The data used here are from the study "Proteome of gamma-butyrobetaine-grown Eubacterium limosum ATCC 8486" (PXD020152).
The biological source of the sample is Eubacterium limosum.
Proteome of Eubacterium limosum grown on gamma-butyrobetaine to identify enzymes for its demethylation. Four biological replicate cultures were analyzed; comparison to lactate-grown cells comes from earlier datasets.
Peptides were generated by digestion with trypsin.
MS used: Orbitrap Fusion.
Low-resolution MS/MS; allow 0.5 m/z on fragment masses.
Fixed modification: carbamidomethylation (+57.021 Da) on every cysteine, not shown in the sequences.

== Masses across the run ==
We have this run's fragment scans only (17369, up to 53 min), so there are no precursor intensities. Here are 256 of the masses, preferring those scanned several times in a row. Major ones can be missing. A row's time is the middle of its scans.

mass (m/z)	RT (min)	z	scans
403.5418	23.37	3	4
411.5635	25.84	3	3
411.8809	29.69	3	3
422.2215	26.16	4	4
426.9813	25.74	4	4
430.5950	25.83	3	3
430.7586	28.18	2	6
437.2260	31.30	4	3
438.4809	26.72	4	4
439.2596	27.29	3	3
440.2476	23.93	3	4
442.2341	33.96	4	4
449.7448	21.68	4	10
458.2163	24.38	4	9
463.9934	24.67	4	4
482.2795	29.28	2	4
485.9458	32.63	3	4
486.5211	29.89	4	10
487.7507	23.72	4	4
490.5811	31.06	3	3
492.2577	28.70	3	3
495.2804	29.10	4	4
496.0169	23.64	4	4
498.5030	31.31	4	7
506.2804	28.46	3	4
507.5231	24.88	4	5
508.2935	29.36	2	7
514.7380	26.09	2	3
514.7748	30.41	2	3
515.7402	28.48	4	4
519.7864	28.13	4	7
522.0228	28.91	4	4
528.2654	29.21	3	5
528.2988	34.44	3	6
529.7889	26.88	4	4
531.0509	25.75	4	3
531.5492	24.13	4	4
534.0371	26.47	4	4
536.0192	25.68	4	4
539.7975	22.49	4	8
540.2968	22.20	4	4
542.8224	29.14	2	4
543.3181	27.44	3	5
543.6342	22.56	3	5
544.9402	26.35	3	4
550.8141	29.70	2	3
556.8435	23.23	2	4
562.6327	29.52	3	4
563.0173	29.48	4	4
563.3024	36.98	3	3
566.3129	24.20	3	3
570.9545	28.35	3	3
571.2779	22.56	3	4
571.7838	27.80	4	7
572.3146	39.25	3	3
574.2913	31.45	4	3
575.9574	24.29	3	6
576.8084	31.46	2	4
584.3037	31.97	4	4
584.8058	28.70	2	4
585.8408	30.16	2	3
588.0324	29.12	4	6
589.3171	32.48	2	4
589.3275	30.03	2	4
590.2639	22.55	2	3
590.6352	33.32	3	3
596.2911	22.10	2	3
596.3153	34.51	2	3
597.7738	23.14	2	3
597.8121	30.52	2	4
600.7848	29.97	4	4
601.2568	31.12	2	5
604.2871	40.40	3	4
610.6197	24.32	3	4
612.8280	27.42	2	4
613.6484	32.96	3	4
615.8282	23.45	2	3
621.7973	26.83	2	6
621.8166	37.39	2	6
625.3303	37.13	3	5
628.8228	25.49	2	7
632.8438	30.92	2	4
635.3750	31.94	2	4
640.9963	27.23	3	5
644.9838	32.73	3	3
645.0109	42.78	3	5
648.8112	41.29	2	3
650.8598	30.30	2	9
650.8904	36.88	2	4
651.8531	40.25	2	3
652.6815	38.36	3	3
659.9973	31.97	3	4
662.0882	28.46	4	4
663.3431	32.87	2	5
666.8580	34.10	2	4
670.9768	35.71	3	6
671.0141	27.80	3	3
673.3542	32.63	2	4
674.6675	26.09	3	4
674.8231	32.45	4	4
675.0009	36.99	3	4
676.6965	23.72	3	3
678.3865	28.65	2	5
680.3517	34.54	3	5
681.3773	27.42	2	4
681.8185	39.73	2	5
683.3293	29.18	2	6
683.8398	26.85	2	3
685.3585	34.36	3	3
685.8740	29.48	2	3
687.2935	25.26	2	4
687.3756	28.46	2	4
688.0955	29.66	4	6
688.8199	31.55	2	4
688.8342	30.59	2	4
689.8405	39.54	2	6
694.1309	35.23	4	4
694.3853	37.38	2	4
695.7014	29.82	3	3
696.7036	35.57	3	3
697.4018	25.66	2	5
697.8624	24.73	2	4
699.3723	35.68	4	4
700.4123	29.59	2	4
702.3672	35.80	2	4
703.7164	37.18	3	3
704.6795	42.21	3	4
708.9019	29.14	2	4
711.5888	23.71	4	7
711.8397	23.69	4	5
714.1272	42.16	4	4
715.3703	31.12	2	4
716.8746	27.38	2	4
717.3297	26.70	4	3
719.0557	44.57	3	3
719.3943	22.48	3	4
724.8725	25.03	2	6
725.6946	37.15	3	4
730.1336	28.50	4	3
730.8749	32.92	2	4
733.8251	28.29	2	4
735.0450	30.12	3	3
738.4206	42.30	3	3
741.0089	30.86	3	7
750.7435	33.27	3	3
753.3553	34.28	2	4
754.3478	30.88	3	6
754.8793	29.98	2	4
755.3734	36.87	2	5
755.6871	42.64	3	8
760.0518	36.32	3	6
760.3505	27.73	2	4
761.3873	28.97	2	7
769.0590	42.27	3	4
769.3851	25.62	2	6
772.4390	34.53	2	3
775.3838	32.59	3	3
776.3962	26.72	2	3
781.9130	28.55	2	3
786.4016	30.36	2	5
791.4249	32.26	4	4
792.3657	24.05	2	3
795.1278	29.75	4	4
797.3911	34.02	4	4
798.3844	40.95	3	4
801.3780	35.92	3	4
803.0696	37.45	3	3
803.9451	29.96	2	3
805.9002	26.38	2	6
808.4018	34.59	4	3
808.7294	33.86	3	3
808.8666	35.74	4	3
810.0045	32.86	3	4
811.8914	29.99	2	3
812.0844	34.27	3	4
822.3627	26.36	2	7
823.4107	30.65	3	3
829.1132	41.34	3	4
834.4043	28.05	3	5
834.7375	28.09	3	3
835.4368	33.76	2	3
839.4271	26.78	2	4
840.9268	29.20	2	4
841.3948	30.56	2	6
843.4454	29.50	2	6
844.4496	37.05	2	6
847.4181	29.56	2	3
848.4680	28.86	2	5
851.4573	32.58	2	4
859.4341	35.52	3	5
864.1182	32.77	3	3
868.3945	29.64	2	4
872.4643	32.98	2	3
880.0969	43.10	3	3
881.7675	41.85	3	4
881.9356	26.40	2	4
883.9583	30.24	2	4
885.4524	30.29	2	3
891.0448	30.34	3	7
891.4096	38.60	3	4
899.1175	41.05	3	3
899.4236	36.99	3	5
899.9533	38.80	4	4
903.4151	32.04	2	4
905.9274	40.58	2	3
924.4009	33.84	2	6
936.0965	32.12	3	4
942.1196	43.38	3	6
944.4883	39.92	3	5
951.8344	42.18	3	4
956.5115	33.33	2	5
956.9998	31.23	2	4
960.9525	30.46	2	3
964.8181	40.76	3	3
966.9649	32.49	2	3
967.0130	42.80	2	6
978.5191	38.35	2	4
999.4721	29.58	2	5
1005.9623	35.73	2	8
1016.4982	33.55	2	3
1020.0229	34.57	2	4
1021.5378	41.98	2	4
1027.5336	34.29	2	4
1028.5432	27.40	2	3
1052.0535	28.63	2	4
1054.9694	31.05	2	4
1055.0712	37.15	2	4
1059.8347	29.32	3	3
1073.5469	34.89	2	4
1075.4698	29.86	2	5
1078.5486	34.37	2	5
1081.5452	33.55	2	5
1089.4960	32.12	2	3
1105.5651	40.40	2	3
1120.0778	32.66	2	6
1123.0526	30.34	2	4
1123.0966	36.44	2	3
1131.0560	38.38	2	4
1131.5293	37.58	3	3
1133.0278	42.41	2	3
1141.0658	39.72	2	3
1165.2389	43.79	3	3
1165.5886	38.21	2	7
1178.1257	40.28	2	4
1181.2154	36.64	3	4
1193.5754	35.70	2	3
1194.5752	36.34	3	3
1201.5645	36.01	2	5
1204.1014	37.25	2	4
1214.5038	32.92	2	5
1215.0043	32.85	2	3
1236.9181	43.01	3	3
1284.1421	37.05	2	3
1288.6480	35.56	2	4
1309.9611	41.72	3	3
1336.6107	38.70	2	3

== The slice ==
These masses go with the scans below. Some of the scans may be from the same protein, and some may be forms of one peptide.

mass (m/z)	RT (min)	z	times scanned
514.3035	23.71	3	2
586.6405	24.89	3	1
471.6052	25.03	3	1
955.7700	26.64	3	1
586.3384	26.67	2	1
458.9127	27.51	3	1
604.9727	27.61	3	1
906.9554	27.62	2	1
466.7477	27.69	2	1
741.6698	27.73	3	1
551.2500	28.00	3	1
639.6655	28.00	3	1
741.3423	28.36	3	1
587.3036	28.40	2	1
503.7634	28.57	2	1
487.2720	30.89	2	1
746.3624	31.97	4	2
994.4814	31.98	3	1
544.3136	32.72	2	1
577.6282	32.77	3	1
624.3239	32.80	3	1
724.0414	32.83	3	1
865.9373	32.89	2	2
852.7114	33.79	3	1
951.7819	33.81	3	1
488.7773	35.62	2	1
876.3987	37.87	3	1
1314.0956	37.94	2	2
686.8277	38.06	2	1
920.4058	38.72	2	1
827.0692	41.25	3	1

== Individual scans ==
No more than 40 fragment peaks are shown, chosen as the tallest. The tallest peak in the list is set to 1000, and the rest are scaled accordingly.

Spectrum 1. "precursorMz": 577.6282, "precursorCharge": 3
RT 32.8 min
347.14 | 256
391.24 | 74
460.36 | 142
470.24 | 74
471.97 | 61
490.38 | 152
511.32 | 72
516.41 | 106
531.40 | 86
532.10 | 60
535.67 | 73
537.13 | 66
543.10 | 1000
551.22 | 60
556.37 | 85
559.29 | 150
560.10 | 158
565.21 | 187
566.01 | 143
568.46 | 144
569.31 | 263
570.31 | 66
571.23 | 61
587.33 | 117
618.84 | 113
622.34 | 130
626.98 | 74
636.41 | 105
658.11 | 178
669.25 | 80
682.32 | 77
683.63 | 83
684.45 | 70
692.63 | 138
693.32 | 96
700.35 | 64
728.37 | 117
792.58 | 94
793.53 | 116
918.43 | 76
Marked peaks: 347.14 [y3 +AEK] | 460.36 [y4 +L] | 531.40 [y5 +A] | 918.43 [y8 +Q[Deamidated]EE] | 516.41 [y9++ +L] | 622.34 [y11++ +VL] | 658.11 [y12++ +A] | 587.33 [b6] | 700.35 [b7 +L] | 471.97 [b9++ +LQ[Deamidated]] | 636.41 [b12++ +EEA] | 693.32 [b13++ +L] | 728.37 [b14++ +A] | 470.24 [b5-H2O] | 569.31 [b6-H2O] | 682.32 [b7-H2O] | 559.29 [a6] | 570.31 [b6-H2O isotope]
Proposed peptide: EASEAVLLQ[Deamidated]EEALAEK
Reliability: fairly high
Other possibilities: none in contention

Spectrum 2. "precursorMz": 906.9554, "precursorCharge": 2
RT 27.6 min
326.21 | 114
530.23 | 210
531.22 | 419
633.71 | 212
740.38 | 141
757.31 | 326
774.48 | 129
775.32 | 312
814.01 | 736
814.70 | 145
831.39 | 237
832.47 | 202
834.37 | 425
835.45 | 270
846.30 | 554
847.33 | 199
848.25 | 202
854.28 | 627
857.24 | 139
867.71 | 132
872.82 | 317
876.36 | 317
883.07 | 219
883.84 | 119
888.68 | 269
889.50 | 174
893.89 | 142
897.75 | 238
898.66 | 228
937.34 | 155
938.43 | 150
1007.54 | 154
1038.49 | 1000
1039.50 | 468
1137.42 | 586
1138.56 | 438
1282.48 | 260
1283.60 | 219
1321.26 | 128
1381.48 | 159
Marked peaks: 531.22 [y5] | 774.48 [y7 +QD] | 937.34 [y8 +Y] | 1038.49 [y9 +T] | 1137.42 [y10 +V] | 740.38 [y13++ +VDK] | 814.01 [y14++ +F] | 775.32 [b7] | 876.36 [b8 +T] | 1282.48 [b11 +YQD] | 834.37 [b15++] | 530.23 [b5-H2O] | 757.31 [b7-H2O] | 897.75 [parent-H2O++] | 1138.56 [y10 isotope] | 1283.60 [b11 isotope]
Proposed peptide: ADFVDKVTYQDGVEVK
Reliability: high
Other possibilities: none in contention

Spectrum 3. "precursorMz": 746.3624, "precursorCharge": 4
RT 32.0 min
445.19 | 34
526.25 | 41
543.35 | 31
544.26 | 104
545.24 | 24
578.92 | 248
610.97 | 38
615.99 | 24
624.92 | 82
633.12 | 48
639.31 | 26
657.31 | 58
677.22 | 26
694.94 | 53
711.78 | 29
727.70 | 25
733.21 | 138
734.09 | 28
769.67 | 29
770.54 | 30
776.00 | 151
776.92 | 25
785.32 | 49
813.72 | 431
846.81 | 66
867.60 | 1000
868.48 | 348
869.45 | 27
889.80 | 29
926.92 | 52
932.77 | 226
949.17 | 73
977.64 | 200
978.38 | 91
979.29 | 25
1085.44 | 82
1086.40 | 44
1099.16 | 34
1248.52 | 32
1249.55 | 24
Marked peaks: 867.60 [y15++] | 578.92 [y15+++] | 949.17 [y16++ +Y] | 977.64 [y17++ +G] | 1099.16 [y19++ +DQ] | 733.21 [y19+++] | 776.00 [y20+++ +Q] | 813.72 [y21+++ +L] | 932.77 [y24+++ +EEV] | 445.19 [b4] | 544.26 [b5 +V] | 657.31 [b6 +L] | 785.32 [b7 +Q] | 1085.44 [b10 +DQG] | 1248.52 [b11 +Y] | 624.92 [b11++] | 526.25 [b5-H2O] | 639.31 [b6-H2O] | 545.24 [b5 isotope] | 1086.40 [b10 isotope] | 1249.55 [b11 isotope]
Proposed peptide: SVEEVLQDQGYPVNEEYTISVDPDKK at M+1
Reliability: fairly high
Other possibilities: none in contention

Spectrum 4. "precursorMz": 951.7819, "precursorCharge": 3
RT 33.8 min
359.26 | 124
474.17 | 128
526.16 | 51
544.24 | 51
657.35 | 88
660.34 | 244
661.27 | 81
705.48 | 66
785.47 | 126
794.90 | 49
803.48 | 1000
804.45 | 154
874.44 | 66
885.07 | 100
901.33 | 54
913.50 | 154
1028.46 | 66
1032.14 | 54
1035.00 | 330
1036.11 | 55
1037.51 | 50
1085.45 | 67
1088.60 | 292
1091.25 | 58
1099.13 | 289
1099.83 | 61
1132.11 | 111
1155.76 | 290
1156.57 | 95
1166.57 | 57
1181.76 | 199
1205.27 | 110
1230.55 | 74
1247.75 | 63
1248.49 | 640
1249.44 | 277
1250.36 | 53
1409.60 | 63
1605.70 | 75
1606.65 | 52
Marked peaks: 359.26 [y3 +PDK] | 474.17 [y4 +D] | 660.34 [y6 +SV] | 874.44 [y8 +TI] | 1037.51 [y9 +Y] | 1166.57 [y10 +E] | 1409.60 [y12 +NE] | 705.48 [y12++] | 1605.70 [y14 +PV] | 803.48 [y14++] | 885.07 [y15++ +Y] | 913.50 [y16++ +G] | 1035.00 [y18++ +DQ] | 1099.13 [y19++ +Q] | 1155.76 [y20++ +L] | 1205.27 [y21++ +V] | 544.24 [b5] | 657.35 [b6 +L] | 785.47 [b7 +Q] | 1028.46 [b9 +DQ] | 1085.45 [b10 +G] | 526.16 [b5-H2O] | 1230.55 [b11-H2O] | 1032.14 [b18-H2O++] | 1088.60 [b19-H2O++] | 1132.11 [b20-H2O++] | 1181.76 [b21-H2O++] | 1248.49 [b11 or b22++] | 661.27 [y6 isotope] | 1606.65 [y14 isotope]
Proposed peptide: SVEEVLQDQGYPVNEEYTISVDPDK
Reliability: high
Other possibilities: none in contention

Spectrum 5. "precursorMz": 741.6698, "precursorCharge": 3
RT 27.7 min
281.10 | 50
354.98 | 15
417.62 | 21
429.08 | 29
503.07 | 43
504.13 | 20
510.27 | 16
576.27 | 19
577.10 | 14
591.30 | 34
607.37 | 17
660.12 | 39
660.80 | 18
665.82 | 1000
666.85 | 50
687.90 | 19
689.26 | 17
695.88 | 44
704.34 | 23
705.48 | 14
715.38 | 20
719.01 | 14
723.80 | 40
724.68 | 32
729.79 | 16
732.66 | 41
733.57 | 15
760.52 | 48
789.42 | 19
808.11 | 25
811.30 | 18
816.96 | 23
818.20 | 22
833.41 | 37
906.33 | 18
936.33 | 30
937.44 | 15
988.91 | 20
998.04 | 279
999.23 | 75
Marked peaks: 591.30 [y5] | 704.34 [y6 +L] | 833.41 [y7 +E] | 998.04 [y17++] | 665.82 [y17+++] | 695.88 [b12++] | 760.52 [b13++ +E] | 816.96 [b14++ +L] | 988.91 [y17-H2O++]
Proposed peptide: DIPFESEEKEN[Deamidated]AELEEGTR
Reliability: fairly high
Other possibilities: none in contention

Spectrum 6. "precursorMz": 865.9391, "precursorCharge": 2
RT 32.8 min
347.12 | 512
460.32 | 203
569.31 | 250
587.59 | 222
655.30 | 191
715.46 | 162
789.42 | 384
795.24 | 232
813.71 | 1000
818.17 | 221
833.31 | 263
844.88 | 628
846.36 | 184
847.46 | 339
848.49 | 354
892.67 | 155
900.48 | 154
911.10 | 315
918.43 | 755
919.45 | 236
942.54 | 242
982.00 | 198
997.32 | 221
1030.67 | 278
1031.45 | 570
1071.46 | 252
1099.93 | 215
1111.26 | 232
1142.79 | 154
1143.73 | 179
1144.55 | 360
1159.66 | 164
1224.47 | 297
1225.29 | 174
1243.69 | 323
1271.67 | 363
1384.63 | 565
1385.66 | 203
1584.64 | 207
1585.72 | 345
The same neutral mass as scan 1, at another charge and at about the same time. Shared peaks include that scan's y3, y4 and y8.
Marked peaks: 347.12 [y3 +AEK] | 460.32 [y4 +L] | 789.42 [y7 +EEA] | 918.43 [y8 +Q[Deamidated]] | 1031.45 [y9 +L] | 1144.55 [y10 +L] | 1243.69 [y11 +V] | 942.54 [b9] | 1071.46 [b10 +E] | 1271.67 [b12 +EA] | 1384.63 [b13 +L] | 1584.64 [b15 +AE] | 900.48 [y8-H2O] | 569.31 [b6-H2O] | 795.24 [b8-H2O] | 919.45 [y8 isotope] | 1385.66 [b13 isotope]
Proposed peptide: EASEAVLLQ[Deamidated]EEALAEK
Reliability: high
Other possibilities: none in contention

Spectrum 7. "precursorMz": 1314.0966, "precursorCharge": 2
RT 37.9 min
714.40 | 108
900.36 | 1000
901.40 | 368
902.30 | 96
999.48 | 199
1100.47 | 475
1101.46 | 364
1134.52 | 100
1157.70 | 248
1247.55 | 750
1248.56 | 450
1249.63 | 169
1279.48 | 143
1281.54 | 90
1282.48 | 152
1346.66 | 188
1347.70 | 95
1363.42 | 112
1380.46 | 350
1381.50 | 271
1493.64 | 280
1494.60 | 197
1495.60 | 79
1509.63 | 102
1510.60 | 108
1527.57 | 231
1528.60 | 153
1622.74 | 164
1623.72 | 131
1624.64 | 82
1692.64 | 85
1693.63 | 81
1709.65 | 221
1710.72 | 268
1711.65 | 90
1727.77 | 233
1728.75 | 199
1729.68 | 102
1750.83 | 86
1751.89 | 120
Marked peaks: 714.40 [y5] | 900.36 [y7 +GE] | 999.48 [y8 +V] | 1100.47 [y9 +T] | 1247.55 [y10 +F] | 1346.66 [y11 +V] | 1493.64 [y12 +F] | 1622.74 [y13 +E] | 1750.83 [y15 +GA] | 1157.70 [y19++] | 1134.52 [b10] | 1281.54 [b11 +F] | 1380.46 [b12 +V] | 1527.57 [b13 +F] | 1727.77 [b15 +TV] | 1509.63 [b13-H2O] | 1510.60 [b13-NH3] | 1709.65 [b15-H2O] | 1710.72 [b15-NH3] | 901.40 [y7 isotope] | 1101.46 [y9 isotope] | 1248.56 [y10 isotope] | 1347.70 [y11 isotope] | 1381.50 [b12 isotope] | 1494.60 [y12 isotope] | 1528.60 [b13 isotope] | 1623.72 [y13 isotope] | 1711.65 [b15-NH3 isotope] | 1728.75 [b15 isotope]
Proposed peptide: TLVCQDCGAEFVFTVGEQEFYK
Reliability: high
Other possibilities: none in contention

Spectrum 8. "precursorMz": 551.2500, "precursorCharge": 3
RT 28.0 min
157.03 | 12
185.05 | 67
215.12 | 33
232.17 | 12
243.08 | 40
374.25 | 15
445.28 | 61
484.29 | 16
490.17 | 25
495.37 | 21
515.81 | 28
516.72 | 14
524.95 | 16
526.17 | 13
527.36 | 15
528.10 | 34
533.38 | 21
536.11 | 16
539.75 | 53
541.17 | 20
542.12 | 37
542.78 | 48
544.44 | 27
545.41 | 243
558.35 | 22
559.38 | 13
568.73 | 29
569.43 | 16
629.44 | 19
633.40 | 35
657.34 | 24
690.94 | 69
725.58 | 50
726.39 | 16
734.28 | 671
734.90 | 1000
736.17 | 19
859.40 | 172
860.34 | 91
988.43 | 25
Marked peaks: 490.17 [y4] | 495.37 [y8++] | 568.73 [y9++ +F] | 633.40 [y10++ +E] | 690.94 [y11++ +D] | 734.28 [y12++ +S] | 185.05 [b2 +AI] | 215.12 [y2-NH3] | 515.81 [b9-H2O++] | 545.41 [parent-H2O+++]
Proposed peptide: AISDEFTHFNEEGR
Reliability: high
Other possibilities: none in contention

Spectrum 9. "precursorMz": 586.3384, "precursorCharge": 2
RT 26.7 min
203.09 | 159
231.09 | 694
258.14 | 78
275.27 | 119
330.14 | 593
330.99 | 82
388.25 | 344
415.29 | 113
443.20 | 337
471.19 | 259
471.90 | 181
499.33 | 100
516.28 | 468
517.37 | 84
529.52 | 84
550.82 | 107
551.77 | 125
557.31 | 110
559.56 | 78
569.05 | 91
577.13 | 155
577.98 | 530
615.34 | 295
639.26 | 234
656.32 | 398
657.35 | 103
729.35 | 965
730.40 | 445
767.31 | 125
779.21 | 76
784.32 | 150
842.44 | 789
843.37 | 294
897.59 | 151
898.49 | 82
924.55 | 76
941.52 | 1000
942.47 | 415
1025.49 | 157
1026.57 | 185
Marked peaks: 275.27 [y2 +QK] | 388.25 [y3 +L] | 516.28 [y4 +Q] | 615.34 [y5 +V] | 729.35 [y6 +N] | 842.44 [y7 +I] | 941.52 [y8 +V] | 471.19 [y8++] | 231.09 [b2 +TE] | 330.14 [b3 +V] | 443.20 [b4 +I] | 557.31 [b5 +N] | 656.32 [b6 +V] | 784.32 [b7 +Q] | 897.59 [b8 +L] | 1025.49 [b9 +Q] | 258.14 [y2-NH3] | 499.33 [y4-NH3] | 924.55 [y8-NH3] | 639.26 [b6-NH3] | 767.31 [b7-NH3] | 203.09 [a2] | 415.29 [a4] | 577.13 [parent-H2O++] | 517.37 [y4 isotope] | 657.35 [b6 isotope] | 730.40 [y6 isotope] | 843.37 [y7 isotope] | 898.49 [b8 isotope] | 942.47 [y8 isotope]
Proposed peptide: TEVINVQLQK
Reliability: high
Other possibilities: none in contention

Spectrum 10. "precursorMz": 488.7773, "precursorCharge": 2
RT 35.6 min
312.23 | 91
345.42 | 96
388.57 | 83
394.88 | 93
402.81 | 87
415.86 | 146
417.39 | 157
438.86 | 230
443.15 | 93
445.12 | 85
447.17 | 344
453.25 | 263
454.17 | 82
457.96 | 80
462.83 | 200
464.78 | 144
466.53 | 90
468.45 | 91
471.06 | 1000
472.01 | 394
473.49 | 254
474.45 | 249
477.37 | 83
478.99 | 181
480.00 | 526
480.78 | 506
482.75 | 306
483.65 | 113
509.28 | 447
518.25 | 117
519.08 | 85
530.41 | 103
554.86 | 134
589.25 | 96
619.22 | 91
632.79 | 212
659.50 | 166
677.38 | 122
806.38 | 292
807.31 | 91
Marked peaks: 530.41 [y4] | 677.38 [y5 +F] | 806.38 [y6 +E] | 453.25 [y7++ +V] | 447.17 [b4] | 480.00 [parent-H2O++] | 807.31 [y6 isotope]
Proposed peptide: AVEFILER
Reliability: high
Other possibilities: none in contention

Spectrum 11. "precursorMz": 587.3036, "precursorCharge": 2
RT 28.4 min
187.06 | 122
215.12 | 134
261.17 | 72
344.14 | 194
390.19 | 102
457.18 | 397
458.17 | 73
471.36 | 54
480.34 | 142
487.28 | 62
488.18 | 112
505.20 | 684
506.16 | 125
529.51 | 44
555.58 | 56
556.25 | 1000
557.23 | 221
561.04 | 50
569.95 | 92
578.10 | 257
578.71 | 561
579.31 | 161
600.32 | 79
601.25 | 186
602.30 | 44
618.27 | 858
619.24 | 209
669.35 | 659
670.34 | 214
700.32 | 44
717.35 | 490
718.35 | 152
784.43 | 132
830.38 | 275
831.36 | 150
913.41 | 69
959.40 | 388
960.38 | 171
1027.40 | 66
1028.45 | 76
Marked peaks: 261.17 [y2 +NK] | 390.19 [y3 +E] | 505.20 [y4 +D] | 618.27 [y5 +L] | 717.35 [y6 +V] | 830.38 [y7 +L] | 959.40 [y8 +E] | 480.34 [y8++] | 215.12 [b2 +DV] | 344.14 [b3 +E] | 457.18 [b4 +L] | 556.25 [b5 +V] | 669.35 [b6 +L] | 784.43 [b7 +D] | 913.41 [b8 +E] | 1027.40 [b9 +N] | 487.28 [y4-H2O] | 488.18 [y4-NH3] | 600.32 [y5-H2O] | 601.25 [y5-NH3] | 700.32 [y6-NH3] | 471.36 [y8-H2O++] | 187.06 [a2] | 578.71 [parent-H2O++] | 458.17 [b4 isotope] | 506.16 [y4 isotope] | 557.23 [b5 isotope] | 602.30 [y5-NH3 isotope] | 619.24 [y5 isotope] | 670.34 [b6 isotope] | 718.35 [y6 isotope] | 831.36 [y7 isotope] | 960.38 [y8 isotope]
Proposed peptide: DVELVLDENK
Reliability: high
Other possibilities: none in contention

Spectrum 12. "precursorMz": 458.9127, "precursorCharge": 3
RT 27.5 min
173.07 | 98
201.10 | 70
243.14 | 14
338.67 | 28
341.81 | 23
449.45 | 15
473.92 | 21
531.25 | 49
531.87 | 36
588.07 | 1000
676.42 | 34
Marked peaks: 473.92 [y8++] | 531.25 [y9++ +D] | 588.07 [y10++ +L] | 201.10 [b2 +SI] | 173.07 [a2]
Proposed peptide: SILDSINKAEER
Reliability: fairly high
Other possibilities: none in contention

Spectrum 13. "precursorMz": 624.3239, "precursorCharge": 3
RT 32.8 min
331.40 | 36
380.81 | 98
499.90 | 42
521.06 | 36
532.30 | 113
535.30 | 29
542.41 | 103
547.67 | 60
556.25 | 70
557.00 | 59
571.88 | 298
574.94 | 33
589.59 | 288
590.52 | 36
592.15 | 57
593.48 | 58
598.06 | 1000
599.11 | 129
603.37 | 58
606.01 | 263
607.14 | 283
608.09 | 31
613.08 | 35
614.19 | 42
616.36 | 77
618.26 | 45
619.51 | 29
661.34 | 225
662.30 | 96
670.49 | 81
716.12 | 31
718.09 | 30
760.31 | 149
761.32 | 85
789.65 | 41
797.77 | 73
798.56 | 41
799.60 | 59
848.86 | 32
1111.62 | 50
Marked peaks: 532.30 [y4] | 661.34 [y5 +E] | 331.40 [y5++] | 760.31 [y6 +V] | 380.81 [y6++] | 499.90 [b9++] | 1111.62 [b10 +I] | 556.25 [b10++] | 606.01 [b11++ +V] | 670.49 [b12++ +E] | 799.60 [b14++ +EE] | 848.86 [b15++ +V] | 662.30 [y5 isotope] | 761.32 [y6 isotope]
Proposed peptide: YLIEHAVN[Deamidated]GIVEEEVR
Reliability: fairly high
Other possibilities: none in contention

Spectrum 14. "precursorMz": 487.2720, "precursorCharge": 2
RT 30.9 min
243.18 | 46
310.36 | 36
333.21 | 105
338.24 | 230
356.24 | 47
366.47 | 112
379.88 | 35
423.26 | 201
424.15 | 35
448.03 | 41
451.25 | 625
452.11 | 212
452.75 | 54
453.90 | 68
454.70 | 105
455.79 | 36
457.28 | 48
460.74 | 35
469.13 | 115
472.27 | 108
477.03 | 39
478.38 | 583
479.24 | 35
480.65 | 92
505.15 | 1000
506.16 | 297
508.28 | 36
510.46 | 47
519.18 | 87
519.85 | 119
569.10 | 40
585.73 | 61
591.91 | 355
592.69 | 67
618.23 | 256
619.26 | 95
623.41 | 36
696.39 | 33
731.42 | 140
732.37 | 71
Marked peaks: 333.21 [y2 +WK] | 448.03 [y3 +D] | 505.15 [y4 +G] | 618.23 [y5 +I] | 731.42 [y6 +I] | 366.47 [y6++] | 243.18 [b2 +EI] | 356.24 [b3 +I] | 469.13 [b4 +I] | 338.24 [b3-H2O] | 451.25 [b4-H2O] | 508.28 [b5-H2O] | 623.41 [b6-H2O] | 478.38 [parent-H2O++] | 452.11 [b4-H2O isotope] | 506.16 [y4 isotope] | 619.26 [y5 isotope] | 732.37 [y6 isotope]
Proposed peptide: EIIIGDWK
Reliability: high
Other possibilities: none in contention

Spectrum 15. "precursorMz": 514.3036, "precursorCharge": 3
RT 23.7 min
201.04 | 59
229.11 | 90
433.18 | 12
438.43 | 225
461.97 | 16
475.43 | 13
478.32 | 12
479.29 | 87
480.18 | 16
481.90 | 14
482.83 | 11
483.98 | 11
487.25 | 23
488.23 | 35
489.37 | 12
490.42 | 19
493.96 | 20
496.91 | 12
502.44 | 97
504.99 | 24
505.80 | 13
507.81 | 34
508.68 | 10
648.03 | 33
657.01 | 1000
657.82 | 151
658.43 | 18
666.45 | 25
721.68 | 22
Marked peaks: 657.01 [y12++] | 438.43 [y12+++] | 721.68 [y13++ +E] | 229.11 [b2 +VE] | 648.03 [y12-H2O++] | 201.04 [a2]
Proposed peptide: VEPVKEVVEVGTKK
Reliability: fairly high
Other possibilities: none in contention

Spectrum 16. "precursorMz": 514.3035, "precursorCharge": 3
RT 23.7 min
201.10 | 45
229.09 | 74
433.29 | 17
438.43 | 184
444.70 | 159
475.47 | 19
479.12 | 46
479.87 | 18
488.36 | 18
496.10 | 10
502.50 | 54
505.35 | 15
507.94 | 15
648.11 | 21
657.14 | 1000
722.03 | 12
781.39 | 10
Same precursor as scan 15 and at about the same time. Shared peaks include scan 15's b2, y12++ and y12+++.
Marked peaks: 657.14 [y12++] | 438.43 [y12+++] | 229.09 [b2 +VE] | 781.39 [b7] | 648.11 [y12-H2O++] | 201.10 [a2]
Proposed peptide: VEPVKEVVEVGTKK
Reliability: fairly high
Other possibilities: none in contention

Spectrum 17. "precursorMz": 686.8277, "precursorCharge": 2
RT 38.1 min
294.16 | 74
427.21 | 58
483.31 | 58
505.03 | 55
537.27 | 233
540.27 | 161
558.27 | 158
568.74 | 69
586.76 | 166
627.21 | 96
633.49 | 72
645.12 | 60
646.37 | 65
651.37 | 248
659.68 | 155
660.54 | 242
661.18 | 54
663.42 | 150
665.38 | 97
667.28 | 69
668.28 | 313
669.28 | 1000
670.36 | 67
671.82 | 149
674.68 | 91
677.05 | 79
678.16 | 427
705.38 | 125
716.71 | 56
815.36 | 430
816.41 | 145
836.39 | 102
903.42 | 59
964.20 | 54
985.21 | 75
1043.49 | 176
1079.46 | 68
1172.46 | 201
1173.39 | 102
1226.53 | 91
Marked peaks: 294.16 [y2 +FK] | 537.27 [y4 +DQ] | 668.28 [y5 +M] | 815.36 [y6 +F] | 1043.49 [y8 +DL] | 1172.46 [y9 +E] | 586.76 [y9++] | 558.27 [b5] | 705.38 [b6 +F] | 836.39 [b7 +M] | 1079.46 [b9 +DQ] | 1226.53 [b10 +F] | 651.37 [y5-NH3] | 427.21 [b4-H2O] | 540.27 [b5-H2O] | 678.16 [parent-H2O++] | 816.41 [y6 isotope] | 1173.39 [y9 isotope]
Proposed peptide: SIEDLFMDQFK
Reliability: high
Other possibilities: none in contention

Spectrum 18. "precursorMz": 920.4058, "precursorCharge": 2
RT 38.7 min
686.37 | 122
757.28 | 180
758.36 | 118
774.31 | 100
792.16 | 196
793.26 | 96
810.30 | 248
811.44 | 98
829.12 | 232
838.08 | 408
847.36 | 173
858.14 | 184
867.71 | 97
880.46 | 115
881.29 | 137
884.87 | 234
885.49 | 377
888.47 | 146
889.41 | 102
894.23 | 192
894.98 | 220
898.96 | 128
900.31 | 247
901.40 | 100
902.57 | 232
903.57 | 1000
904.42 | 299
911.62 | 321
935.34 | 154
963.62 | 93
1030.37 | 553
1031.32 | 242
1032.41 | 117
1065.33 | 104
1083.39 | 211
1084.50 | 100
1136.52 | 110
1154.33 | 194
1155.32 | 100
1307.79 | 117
Marked peaks: 686.37 [y5] | 757.28 [y6 +A] | 1030.37 [y8 +CI] | 810.30 [b8] | 1083.39 [b10 +CI] | 1154.33 [b11 +A] | 1065.33 [b10-H2O] | 1136.52 [b11-H2O] | 911.62 [parent-H2O++] | 811.44 [b8 isotope] | 1031.32 [y8 isotope] | 1084.50 [b10 isotope] | 1155.32 [b11 isotope]
Proposed peptide: SYQTSGSVCIAGNWYF
Reliability: low
Other possibilities: none in contention

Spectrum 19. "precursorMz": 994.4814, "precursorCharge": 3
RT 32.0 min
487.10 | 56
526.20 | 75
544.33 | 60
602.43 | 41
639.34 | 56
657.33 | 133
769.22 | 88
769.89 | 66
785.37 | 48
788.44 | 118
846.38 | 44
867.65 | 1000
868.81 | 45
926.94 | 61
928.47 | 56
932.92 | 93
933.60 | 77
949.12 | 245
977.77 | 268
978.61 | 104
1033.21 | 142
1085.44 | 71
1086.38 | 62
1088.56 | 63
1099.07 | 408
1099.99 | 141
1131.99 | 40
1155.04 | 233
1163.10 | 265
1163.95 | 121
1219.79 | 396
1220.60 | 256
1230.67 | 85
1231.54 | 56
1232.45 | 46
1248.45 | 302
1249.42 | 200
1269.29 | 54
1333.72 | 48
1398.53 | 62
Relative to scan 4, this peptide measures about 128.10 Da heavier. The peaks in common include scan 4's b5, b6, b7 and b10. Moved by the same mass, divided by the ion's charge: that scan's y3 to 487.10 (y4 here), y4 to 602.43 (y5 here), y6 to 788.44 (y7 here), y12++ to 769.22 (y13++ here), y14++ to 867.65 (y15++ here).
Marked peaks: 487.10 [y4] | 602.43 [y5 +D] | 788.44 [y7 +SV] | 769.22 [y13++] | 867.65 [y15++ +PV] | 949.12 [y16++ +Y] | 977.77 [y17++ +G] | 1099.07 [y19++ +DQ] | 1163.10 [y20++ +Q] | 1219.79 [y21++ +L] | 1269.29 [y22++ +V] | 1333.72 [y23++ +E] | 544.33 [b5] | 657.33 [b6 +L] | 785.37 [b7 +Q] | 1085.44 [b10 +DQG] | 526.20 [b5-H2O] | 639.34 [b6-H2O] | 1230.67 [b11-H2O] | 1088.56 [b19-H2O++] | 1131.99 [b20-H2O++] | 1248.45 [b11 or b22++]
Proposed peptide: SVEEVLQDQGYPVNEEYTISVDPDKK
Reliability: high
Other possibilities: none in contention

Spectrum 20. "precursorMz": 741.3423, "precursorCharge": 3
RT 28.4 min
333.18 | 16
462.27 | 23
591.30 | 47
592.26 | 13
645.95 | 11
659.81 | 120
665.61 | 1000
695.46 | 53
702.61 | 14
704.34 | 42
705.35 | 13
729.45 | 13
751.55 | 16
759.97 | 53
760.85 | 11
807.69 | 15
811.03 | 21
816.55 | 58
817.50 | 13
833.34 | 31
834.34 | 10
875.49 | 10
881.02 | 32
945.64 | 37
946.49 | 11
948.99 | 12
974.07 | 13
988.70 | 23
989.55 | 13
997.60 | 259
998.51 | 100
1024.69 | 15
Compared with scan 5, this peptide measures about 0.98 Da lighter. Shared peaks include scan 5's b12++, b14++, y5, y6, y7, y17++ and y17+++.
Marked peaks: 462.27 [y4] | 591.30 [y5 +E] | 704.34 [y6 +L] | 833.34 [y7 +E] | 811.03 [y14++] | 997.60 [y17++ +PFE] | 665.61 [y17+++] | 659.81 [b11++] | 695.46 [b12++ +A] | 759.97 [b13++ +E] | 816.55 [b14++ +L] | 881.02 [b15++ +E] | 945.64 [b16++ +E] | 592.26 [y5 isotope] | 705.35 [y6 isotope] | 834.34 [y7 isotope]
Proposed peptide: DIPFESEEKENAELEEGTR
Reliability: high
Other possibilities: none in contention

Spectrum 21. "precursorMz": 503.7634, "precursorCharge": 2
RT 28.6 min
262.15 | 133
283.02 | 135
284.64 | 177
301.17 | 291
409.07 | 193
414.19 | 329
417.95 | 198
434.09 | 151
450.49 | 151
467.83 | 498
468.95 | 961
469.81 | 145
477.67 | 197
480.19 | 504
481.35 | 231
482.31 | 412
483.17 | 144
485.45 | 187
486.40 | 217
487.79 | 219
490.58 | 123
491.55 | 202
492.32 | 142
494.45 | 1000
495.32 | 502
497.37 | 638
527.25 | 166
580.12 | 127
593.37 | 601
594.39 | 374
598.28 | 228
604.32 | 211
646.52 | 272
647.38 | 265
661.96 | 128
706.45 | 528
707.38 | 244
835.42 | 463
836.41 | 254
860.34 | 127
Marked peaks: 262.15 [y2 +DK] | 480.19 [y4 +AF] | 593.37 [y5 +L] | 706.45 [y6 +I] | 417.95 [y7++ +Q] | 301.17 [b3 +DGQ] | 414.19 [b4 +I] | 527.25 [b5 +L] | 598.28 [b6 +A] | 860.34 [b8 +FD] | 283.02 [b3-H2O] | 494.45 [parent-H2O++] | 707.38 [y6 isotope]
Proposed peptide: DGQILAFDK
Reliability: high
Other possibilities: none in contention

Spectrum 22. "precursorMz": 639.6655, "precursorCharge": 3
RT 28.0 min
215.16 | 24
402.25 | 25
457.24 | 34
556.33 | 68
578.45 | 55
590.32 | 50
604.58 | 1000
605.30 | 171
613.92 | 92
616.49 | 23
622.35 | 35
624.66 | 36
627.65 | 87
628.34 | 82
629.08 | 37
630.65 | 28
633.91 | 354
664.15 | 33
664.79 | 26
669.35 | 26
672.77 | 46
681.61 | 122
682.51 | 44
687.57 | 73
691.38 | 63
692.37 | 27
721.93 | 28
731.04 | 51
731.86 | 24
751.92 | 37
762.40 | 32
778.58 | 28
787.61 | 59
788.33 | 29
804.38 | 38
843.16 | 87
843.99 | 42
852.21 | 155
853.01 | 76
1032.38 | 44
Against scan 11, the neutral mass is about 743.38 Da heavier. Shared peaks include scan 11's b2, b4, b5 and b6. Moved by the same mass, divided by the ion's charge: that scan's y8++ to 852.21 (y16++ here).
Marked peaks: 590.32 [y6] | 691.38 [y7 +T] | 762.40 [y8 +A] | 681.61 [y13++] | 731.04 [y14++ +V] | 787.61 [y15++ +L] | 852.21 [y16++ +E] | 215.16 [b2 +DV] | 457.24 [b4 +EL] | 556.33 [b5 +V] | 669.35 [b6 +L] | 578.45 [b10++] | 613.92 [b11++ +A] | 843.16 [y16-H2O++] | 604.58 [b11-H2O++] | 633.91 [parent-H2O+++] | 692.37 [y7 isotope]
Proposed peptide: DVELVLDENKATSADAVK
Reliability: fairly high
Other possibilities: none in contention

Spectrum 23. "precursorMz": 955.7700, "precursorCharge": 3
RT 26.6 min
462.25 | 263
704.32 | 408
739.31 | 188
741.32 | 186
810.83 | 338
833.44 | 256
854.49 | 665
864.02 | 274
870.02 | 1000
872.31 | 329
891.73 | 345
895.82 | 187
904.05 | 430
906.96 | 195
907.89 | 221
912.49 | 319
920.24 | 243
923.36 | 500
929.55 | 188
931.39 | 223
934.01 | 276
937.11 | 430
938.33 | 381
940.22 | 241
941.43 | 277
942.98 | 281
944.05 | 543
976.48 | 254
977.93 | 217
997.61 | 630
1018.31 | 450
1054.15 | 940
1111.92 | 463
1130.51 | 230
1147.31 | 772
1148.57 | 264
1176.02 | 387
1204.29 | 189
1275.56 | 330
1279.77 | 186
Relative to scan 20, this peptide measures about 643.28 Da heavier. The peaks in common include that scan's y4, y6, y7, y14++ and y17++.
Marked peaks: 462.25 [y4] | 704.32 [y6 +LE] | 833.44 [y7 +E] | 1018.31 [y9 +NA] | 1147.31 [y10 +E] | 1275.56 [y11 +K] | 810.83 [y14++ +SEE] | 997.61 [y17++ +PFE] | 1054.15 [y18++ +I] | 1111.92 [y19++ +D] | 1176.02 [y20++ +K] | 870.02 [y23+++ +AGE] | 872.31 [b8] | 1130.51 [y10-NH3] | 941.43 [a9] | 741.32 [b7-H2O or y19+++]
Proposed peptide: EEAGEKDIPFESEEKENAELEEGTR
Reliability: high
Other possibilities: none in contention

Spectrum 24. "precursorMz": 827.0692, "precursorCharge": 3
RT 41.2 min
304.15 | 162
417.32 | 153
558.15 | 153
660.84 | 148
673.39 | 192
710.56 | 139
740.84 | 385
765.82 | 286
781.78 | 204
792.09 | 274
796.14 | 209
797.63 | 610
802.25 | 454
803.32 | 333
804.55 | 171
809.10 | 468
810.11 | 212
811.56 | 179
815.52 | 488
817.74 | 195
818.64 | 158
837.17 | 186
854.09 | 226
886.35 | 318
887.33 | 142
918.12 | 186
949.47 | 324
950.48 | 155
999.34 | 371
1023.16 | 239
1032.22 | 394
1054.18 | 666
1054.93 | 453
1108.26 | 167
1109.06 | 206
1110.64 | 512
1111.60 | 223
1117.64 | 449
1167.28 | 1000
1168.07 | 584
Marked peaks: 558.15 [y5] | 673.39 [y6 +D] | 802.25 [y7 +E] | 949.47 [y8 +F] | 740.84 [y13++] | 797.63 [y14++ +I] | 854.09 [y15++ +I] | 918.12 [y16++ +Q] | 1032.22 [y18++ +DI] | 304.15 [b3 +DMG] | 417.32 [b4 +I] | 886.35 [b8] | 999.34 [b9 +I] | 765.82 [b14++] | 1054.18 [b19++] | 1110.64 [b20++ +L] | 1167.28 [b21++ +I] | 887.33 [b8 isotope] | 950.48 [y8 isotope]
Proposed peptide: DMGIDIQIIEDGETFEDNALIK
Reliability: fairly high
Other possibilities: none in contention

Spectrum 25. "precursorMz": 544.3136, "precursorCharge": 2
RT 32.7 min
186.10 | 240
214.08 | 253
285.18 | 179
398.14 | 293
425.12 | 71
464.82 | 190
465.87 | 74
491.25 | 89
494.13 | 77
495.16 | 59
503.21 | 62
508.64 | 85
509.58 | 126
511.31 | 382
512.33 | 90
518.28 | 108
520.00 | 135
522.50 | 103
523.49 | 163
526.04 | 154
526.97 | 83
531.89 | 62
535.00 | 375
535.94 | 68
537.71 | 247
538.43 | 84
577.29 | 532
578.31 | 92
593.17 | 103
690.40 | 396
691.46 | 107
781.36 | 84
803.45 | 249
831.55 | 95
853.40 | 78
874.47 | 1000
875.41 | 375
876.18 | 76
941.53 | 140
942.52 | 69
Marked peaks: 577.29 [y5] | 690.40 [y6 +I] | 803.45 [y7 +L] | 874.47 [y8 +A] | 214.08 [b2 +NV] | 285.18 [b3 +A] | 398.14 [b4 +L] | 511.31 [b5 +I] | 941.53 [b9] | 503.21 [y4-NH3] | 186.10 [a2] | 535.00 [parent-H2O++] | 512.33 [b5 isotope] | 578.31 [y5 isotope] | 691.46 [y6 isotope] | 875.41 [y8 isotope] | 942.52 [b9 isotope]
Proposed peptide: NVALIGEMLK
Reliability: high
Other possibilities: none in contention

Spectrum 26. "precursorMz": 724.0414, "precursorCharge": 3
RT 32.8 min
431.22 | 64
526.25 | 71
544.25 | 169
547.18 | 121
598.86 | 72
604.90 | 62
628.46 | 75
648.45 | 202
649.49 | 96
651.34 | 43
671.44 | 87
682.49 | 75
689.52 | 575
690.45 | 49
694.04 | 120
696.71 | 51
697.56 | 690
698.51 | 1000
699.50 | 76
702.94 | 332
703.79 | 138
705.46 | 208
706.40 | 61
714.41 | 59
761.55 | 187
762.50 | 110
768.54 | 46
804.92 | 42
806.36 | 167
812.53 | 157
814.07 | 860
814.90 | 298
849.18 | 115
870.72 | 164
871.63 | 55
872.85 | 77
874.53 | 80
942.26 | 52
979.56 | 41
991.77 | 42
Marked peaks: 547.18 [y5] | 648.45 [y6 +T] | 761.55 [y7 +I] | 874.53 [y8 +L] | 814.07 [y14++] | 870.72 [y15++ +I] | 991.77 [y17++ +EL] | 431.22 [b4] | 544.25 [b5 +I] | 705.46 [b12++] | 812.53 [b14++ +IT] | 942.26 [b17++ +GSD] | 649.49 [y6 isotope] | 762.50 [y7 isotope]
Proposed peptide: TSELIPMCHNILITGSDLR
Reliability: high
Other possibilities: none in contention

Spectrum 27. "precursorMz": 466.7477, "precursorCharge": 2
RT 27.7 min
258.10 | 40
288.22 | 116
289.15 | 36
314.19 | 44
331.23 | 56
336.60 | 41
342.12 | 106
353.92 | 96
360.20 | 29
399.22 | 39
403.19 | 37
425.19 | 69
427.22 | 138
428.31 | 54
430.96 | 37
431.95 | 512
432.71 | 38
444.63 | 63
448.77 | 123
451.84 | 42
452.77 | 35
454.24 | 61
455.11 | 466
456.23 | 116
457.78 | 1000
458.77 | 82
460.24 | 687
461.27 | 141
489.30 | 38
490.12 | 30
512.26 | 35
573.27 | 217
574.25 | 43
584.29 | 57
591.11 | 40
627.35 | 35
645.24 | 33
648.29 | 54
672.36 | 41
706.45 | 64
Marked peaks: 288.22 [y2 +IR] | 403.19 [y3 +D] | 460.24 [y4 +G] | 573.27 [y5 +I] | 672.36 [y6 +V] | 360.20 [b3 +EMV] | 645.24 [b6 +IGD] | 342.12 [b3-H2O] | 455.11 [b4-H2O] | 512.26 [b5-H2O] | 627.35 [b6-H2O] | 457.78 [parent-H2O++] | 456.23 [b4-H2O isotope] | 461.27 [y4 isotope] | 574.25 [y5 isotope]
Proposed peptide: EMVIGDIR
Reliability: high
Other possibilities: none in contention

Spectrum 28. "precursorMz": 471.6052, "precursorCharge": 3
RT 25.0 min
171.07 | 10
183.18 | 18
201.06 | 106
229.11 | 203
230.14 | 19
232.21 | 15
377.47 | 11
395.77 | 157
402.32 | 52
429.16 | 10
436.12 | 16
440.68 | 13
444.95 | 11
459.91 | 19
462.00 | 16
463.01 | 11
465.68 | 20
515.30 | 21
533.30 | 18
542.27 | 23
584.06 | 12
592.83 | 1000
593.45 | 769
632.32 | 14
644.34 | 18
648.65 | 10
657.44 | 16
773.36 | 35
Compared with scan 16, this peptide measures about 128.09 Da lighter. The peaks in common include that scan's b2. Shifted by that mass, divided by the ion's charge: scan 16's y12++ to 592.83 (y11++ here), y12+++ to 395.77 (y11+++ here).
Marked peaks: 592.83 [y11++] | 395.77 [y11+++] | 229.11 [b2 +VE] | 515.30 [y5-H2O] | 201.06 [a2] | 465.68 [parent-H2O+++]
Proposed peptide: VEPVKEVVEVGTK
Reliability: fairly high
Other possibilities: none in contention

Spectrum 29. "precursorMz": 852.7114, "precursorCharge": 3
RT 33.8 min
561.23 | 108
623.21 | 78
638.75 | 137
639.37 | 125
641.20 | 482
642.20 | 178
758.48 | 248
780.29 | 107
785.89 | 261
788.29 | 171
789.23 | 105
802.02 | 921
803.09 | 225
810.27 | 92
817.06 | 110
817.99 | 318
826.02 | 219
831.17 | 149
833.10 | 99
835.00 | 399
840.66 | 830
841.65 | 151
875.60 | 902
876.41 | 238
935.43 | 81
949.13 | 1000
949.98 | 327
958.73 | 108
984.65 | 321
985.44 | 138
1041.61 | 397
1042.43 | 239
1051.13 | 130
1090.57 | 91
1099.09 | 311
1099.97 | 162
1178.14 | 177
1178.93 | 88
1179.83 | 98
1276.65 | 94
Marked peaks: 758.48 [y12++] | 802.02 [y13++ +S] | 875.60 [y14++ +F] | 949.13 [y15++ +F] | 984.65 [y16++ +A] | 1041.61 [y17++ +N] | 1099.09 [y18++ +D] | 1178.14 [y20++ +GT] | 785.89 [y20+++] | 641.20 [b7-H2O] | 788.29 [b8-H2O] | 935.43 [b9-H2O] | 642.20 [b7-H2O isotope] | 789.23 [b8-H2O isotope]
Proposed peptide: EAGTDNAFFSCDNWHTLELAEK at M+1
Reliability: fairly high
Other possibilities: none in contention

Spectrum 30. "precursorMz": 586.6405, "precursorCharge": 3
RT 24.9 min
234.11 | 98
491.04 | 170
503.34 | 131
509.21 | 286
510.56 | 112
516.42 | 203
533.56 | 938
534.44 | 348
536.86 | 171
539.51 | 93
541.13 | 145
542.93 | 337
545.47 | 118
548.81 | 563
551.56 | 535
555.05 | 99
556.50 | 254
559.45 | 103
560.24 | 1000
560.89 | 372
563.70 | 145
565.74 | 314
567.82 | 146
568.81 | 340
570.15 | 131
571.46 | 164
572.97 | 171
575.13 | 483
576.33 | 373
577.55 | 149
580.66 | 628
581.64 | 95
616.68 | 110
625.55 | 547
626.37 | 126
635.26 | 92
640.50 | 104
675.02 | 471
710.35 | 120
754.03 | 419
Marked peaks: 640.50 [y5] | 533.56 [y10++] | 625.55 [y12++ +PS] | 675.02 [y13++ +V] | 710.35 [y14++ +A] | 754.03 [y15++ +S] | 548.81 [y16+++ +H] | 509.21 [b6] | 560.24 [b13++] | 234.11 [b3-H2O] | 503.34 [y4 or b12++] | 567.82 [y17+++ or y11-H2O++] | 580.66 [parent-H2O+++]
Proposed peptide: GGHSAVPSPGSAIHQLSR
Reliability: fairly high
Other possibilities: none in contention

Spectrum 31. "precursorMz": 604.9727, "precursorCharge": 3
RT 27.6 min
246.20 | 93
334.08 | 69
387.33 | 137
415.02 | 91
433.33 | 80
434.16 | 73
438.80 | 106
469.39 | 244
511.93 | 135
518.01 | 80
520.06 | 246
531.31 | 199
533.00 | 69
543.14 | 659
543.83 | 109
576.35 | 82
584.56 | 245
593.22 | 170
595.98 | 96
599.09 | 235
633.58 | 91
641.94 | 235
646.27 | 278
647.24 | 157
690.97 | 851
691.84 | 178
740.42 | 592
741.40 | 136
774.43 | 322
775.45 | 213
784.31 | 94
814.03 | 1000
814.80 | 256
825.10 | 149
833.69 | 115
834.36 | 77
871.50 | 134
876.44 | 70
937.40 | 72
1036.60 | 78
The same neutral mass as scan 2, at another charge and at about the same time. Recurring here: that scan's b8, b15++, y5, y7, y8, y13++ and y14++.
Marked peaks: 246.20 [y2 +VK] | 531.31 [y5 +GVE] | 646.27 [y6 +D] | 774.43 [y7 +Q] | 937.40 [y8 +Y] | 469.39 [y8++] | 633.58 [y11++ +KVT] | 690.97 [y12++ +D] | 740.42 [y13++ +V] | 814.03 [y14++ +F] | 543.14 [y14+++] | 871.50 [y15++ +D] | 334.08 [b3 +ADF] | 433.33 [b4 +V] | 876.44 [b8] | 438.80 [b8++] | 584.56 [b10++ +YQ] | 641.94 [b11++ +D] | 784.31 [b14++ +GVE] | 834.36 [b15++ +V] | 825.10 [b15-H2O++] | 599.09 [parent-H2O+++]
Proposed peptide: ADFVDKVTYQDGVEVK
Reliability: high
Other possibilities: none in contention

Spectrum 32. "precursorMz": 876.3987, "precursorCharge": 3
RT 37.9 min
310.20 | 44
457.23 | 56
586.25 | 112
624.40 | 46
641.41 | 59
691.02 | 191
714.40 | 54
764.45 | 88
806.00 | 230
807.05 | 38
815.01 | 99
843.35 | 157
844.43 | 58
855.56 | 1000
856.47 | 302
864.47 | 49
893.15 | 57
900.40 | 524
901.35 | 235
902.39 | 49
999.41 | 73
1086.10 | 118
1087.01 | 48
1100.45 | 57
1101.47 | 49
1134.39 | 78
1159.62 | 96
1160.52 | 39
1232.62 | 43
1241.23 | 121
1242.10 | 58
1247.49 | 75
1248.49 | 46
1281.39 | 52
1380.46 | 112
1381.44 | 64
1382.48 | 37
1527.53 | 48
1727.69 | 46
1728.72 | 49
The same neutral mass as scan 7, in a different charge state and at about the same time. The peaks in common include scan 7's b12, b13, b15, y5, y7, y8, y9 and y10.
Marked peaks: 310.20 [y2 +YK] | 457.23 [y3 +F] | 586.25 [y4 +E] | 714.40 [y5 +Q] | 843.35 [y6 +E] | 900.40 [y7 +G] | 999.41 [y8 +V] | 1100.45 [y9 +T] | 1247.49 [y10 +F] | 624.40 [y10++] | 1134.39 [b10] | 1281.39 [b11 +F] | 641.41 [b11++] | 1380.46 [b12 +V] | 691.02 [b12++] | 1527.53 [b13 +F] | 764.45 [b13++] | 815.01 [b14++ +T] | 1727.69 [b15 +V] | 864.47 [b15++] | 893.15 [b16++ +G] | 1086.10 [b19++ +EQE] | 1159.62 [b20++ +F] | 1241.23 [b21++ +Y] | 806.00 [b14-H2O++] | 855.56 [b15-H2O++] | 844.43 [y6 isotope] | 901.35 [y7 isotope] | 1101.47 [y9 isotope] | 1248.49 [y10 isotope] | 1381.44 [b12 isotope] | 1728.72 [b15 isotope]
Proposed peptide: TLVCQDCGAEFVFTVGEQEFYK
Reliability: high
Other possibilities: none in contention

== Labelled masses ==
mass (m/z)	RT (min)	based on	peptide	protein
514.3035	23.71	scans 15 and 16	VEPVKEVVEVGTKK	G5 domain-containing protein (A0AAC9QSG2)
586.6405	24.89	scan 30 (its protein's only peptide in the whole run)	GGHSAVPSPGSAIHQLSR	M20/M25/M40 family metallo-hydrolase (A0ABT5UIU4) (rests on one peptide)
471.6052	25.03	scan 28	VEPVKEVVEVGTK	G5 domain-containing protein (A0AAC9QSG2)
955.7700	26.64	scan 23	EEAGEKDIPFESEEKENAELEEGTR	G5 domain-containing protein (A0AAC9QSG2)
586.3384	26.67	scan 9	TEVINVQLQK	G5 domain-containing protein (A0AAC9QSG2)
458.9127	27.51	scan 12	SILDSINKAEER	V/A-type H+-transporting ATPase subunit G/H (A0AAC9QX55)
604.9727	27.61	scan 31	ADFVDKVTYQDGVEVK	G5 domain-containing protein (A0AAC9QSG2)
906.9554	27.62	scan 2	ADFVDKVTYQDGVEVK	G5 domain-containing protein (A0AAC9QSG2)
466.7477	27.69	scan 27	EMVIGDIR	moaC
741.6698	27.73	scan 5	DIPFESEEKEN[Deamidated]AELEEGTR	G5 domain-containing protein (A0AAC9QSG2)
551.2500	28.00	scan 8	AISDEFTHFNEEGR	moaC
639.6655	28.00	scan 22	DVELVLDENKATSADAVK	G5 domain-containing protein (A0AAC9QSG2)
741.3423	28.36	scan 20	DIPFESEEKENAELEEGTR	G5 domain-containing protein (A0AAC9QSG2)
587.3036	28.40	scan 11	DVELVLDENK	G5 domain-containing protein (A0AAC9QSG2)
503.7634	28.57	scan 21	DGQILAFDK	DegV family protein (A0ABT5UNZ7)
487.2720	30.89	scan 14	EIIIGDWK	SAM-dependent methyltransferase (A0AAC9W2A0)
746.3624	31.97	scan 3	SVEEVLQDQGYPVNEEYTISVDPDKK at M+1	G5 domain-containing protein (A0AAC9QSG2)
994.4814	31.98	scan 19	SVEEVLQDQGYPVNEEYTISVDPDKK	G5 domain-containing protein (A0AAC9QSG2)
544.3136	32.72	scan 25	NVALIGEMLK	DegV family protein (A0ABT5UNZ7)
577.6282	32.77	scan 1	EASEAVLLQ[Deamidated]EEALAEK	V/A-type H+-transporting ATPase subunit G/H (A0AAC9QX55)
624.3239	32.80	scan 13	YLIEHAVN[Deamidated]GIVEEEVR	SAM-dependent methyltransferase (A0AAC9W2A0)
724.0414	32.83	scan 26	TSELIPMCHNILITGSDLR	moaC
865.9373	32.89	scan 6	EASEAVLLQ[Deamidated]EEALAEK	V/A-type H+-transporting ATPase subunit G/H (A0AAC9QX55)
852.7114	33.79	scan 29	EAGTDNAFFSCDNWHTLELAEK at M+1	SAM-dependent methyltransferase (A0AAC9W2A0)
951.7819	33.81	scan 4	SVEEVLQDQGYPVNEEYTISVDPDK	G5 domain-containing protein (A0AAC9QSG2)
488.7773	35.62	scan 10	AVEFILER	V/A-type H+-transporting ATPase subunit G/H (A0AAC9QX55)
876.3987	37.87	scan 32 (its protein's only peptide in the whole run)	TLVCQDCGAEFVFTVGEQEFYK	Cytochrome C551 (A0AAC9QWZ1) (rests on one peptide)
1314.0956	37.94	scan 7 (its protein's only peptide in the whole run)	TLVCQDCGAEFVFTVGEQEFYK	Cytochrome C551 (A0AAC9QWZ1) (rests on one peptide)
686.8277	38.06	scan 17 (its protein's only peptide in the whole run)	SIEDLFMDQFK	Uroporphyrinogen decarboxylase (A0AAC9QTG9) (rests on one peptide)
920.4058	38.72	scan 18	SYQTSGSVCIAGNWYF (uncertain)	G5 domain-containing protein (A0AAC9QSG2), if the peptide is right
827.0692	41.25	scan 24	DMGIDIQIIEDGETFEDNALIK	dITP/XTP pyrophosphatase (A0AAC9W3I1)

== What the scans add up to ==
- Scans 1, 6, 10 and 12: 3 peptides of V/A-type H+-transporting ATPase subunit G/H (B2M23_17640, A0AAC9QX55). These scans cover residues 2-13, 49-64 and 91-98 of its 102 residues.
- Scans 2, 3, 4, 5, 9, 11, 15, 16, 19, 20, 22, 23, 28 and 31: 10 peptides of G5 domain-containing protein (B2M23_04100, A0AAC9QSG2). These scans cover residues 42-95, 169-193, 204-219 and 229-242 of its 370 residues. Scan 18 may belong here too.
- Scans 8, 26 and 27: 3 peptides of Cyclic pyranopterin monophosphate synthase (moaC, A0AAC9QUT0). These scans cover residues 2-15, 72-90 and 139-146 of its 165 residues.
- Scans 13, 14 and 29: 3 peptides of SAM-dependent methyltransferase (B2M23_03745, A0AAC9W2A0). These scans cover residues 4-11, 99-120 and 243-258 of its 268 residues.
- Scans 21 and 25: 2 peptides of DegV family protein (PTZ04_10430, A0ABT5UNZ7). These scans cover residues 180-189 and 198-206 of its 296 residues.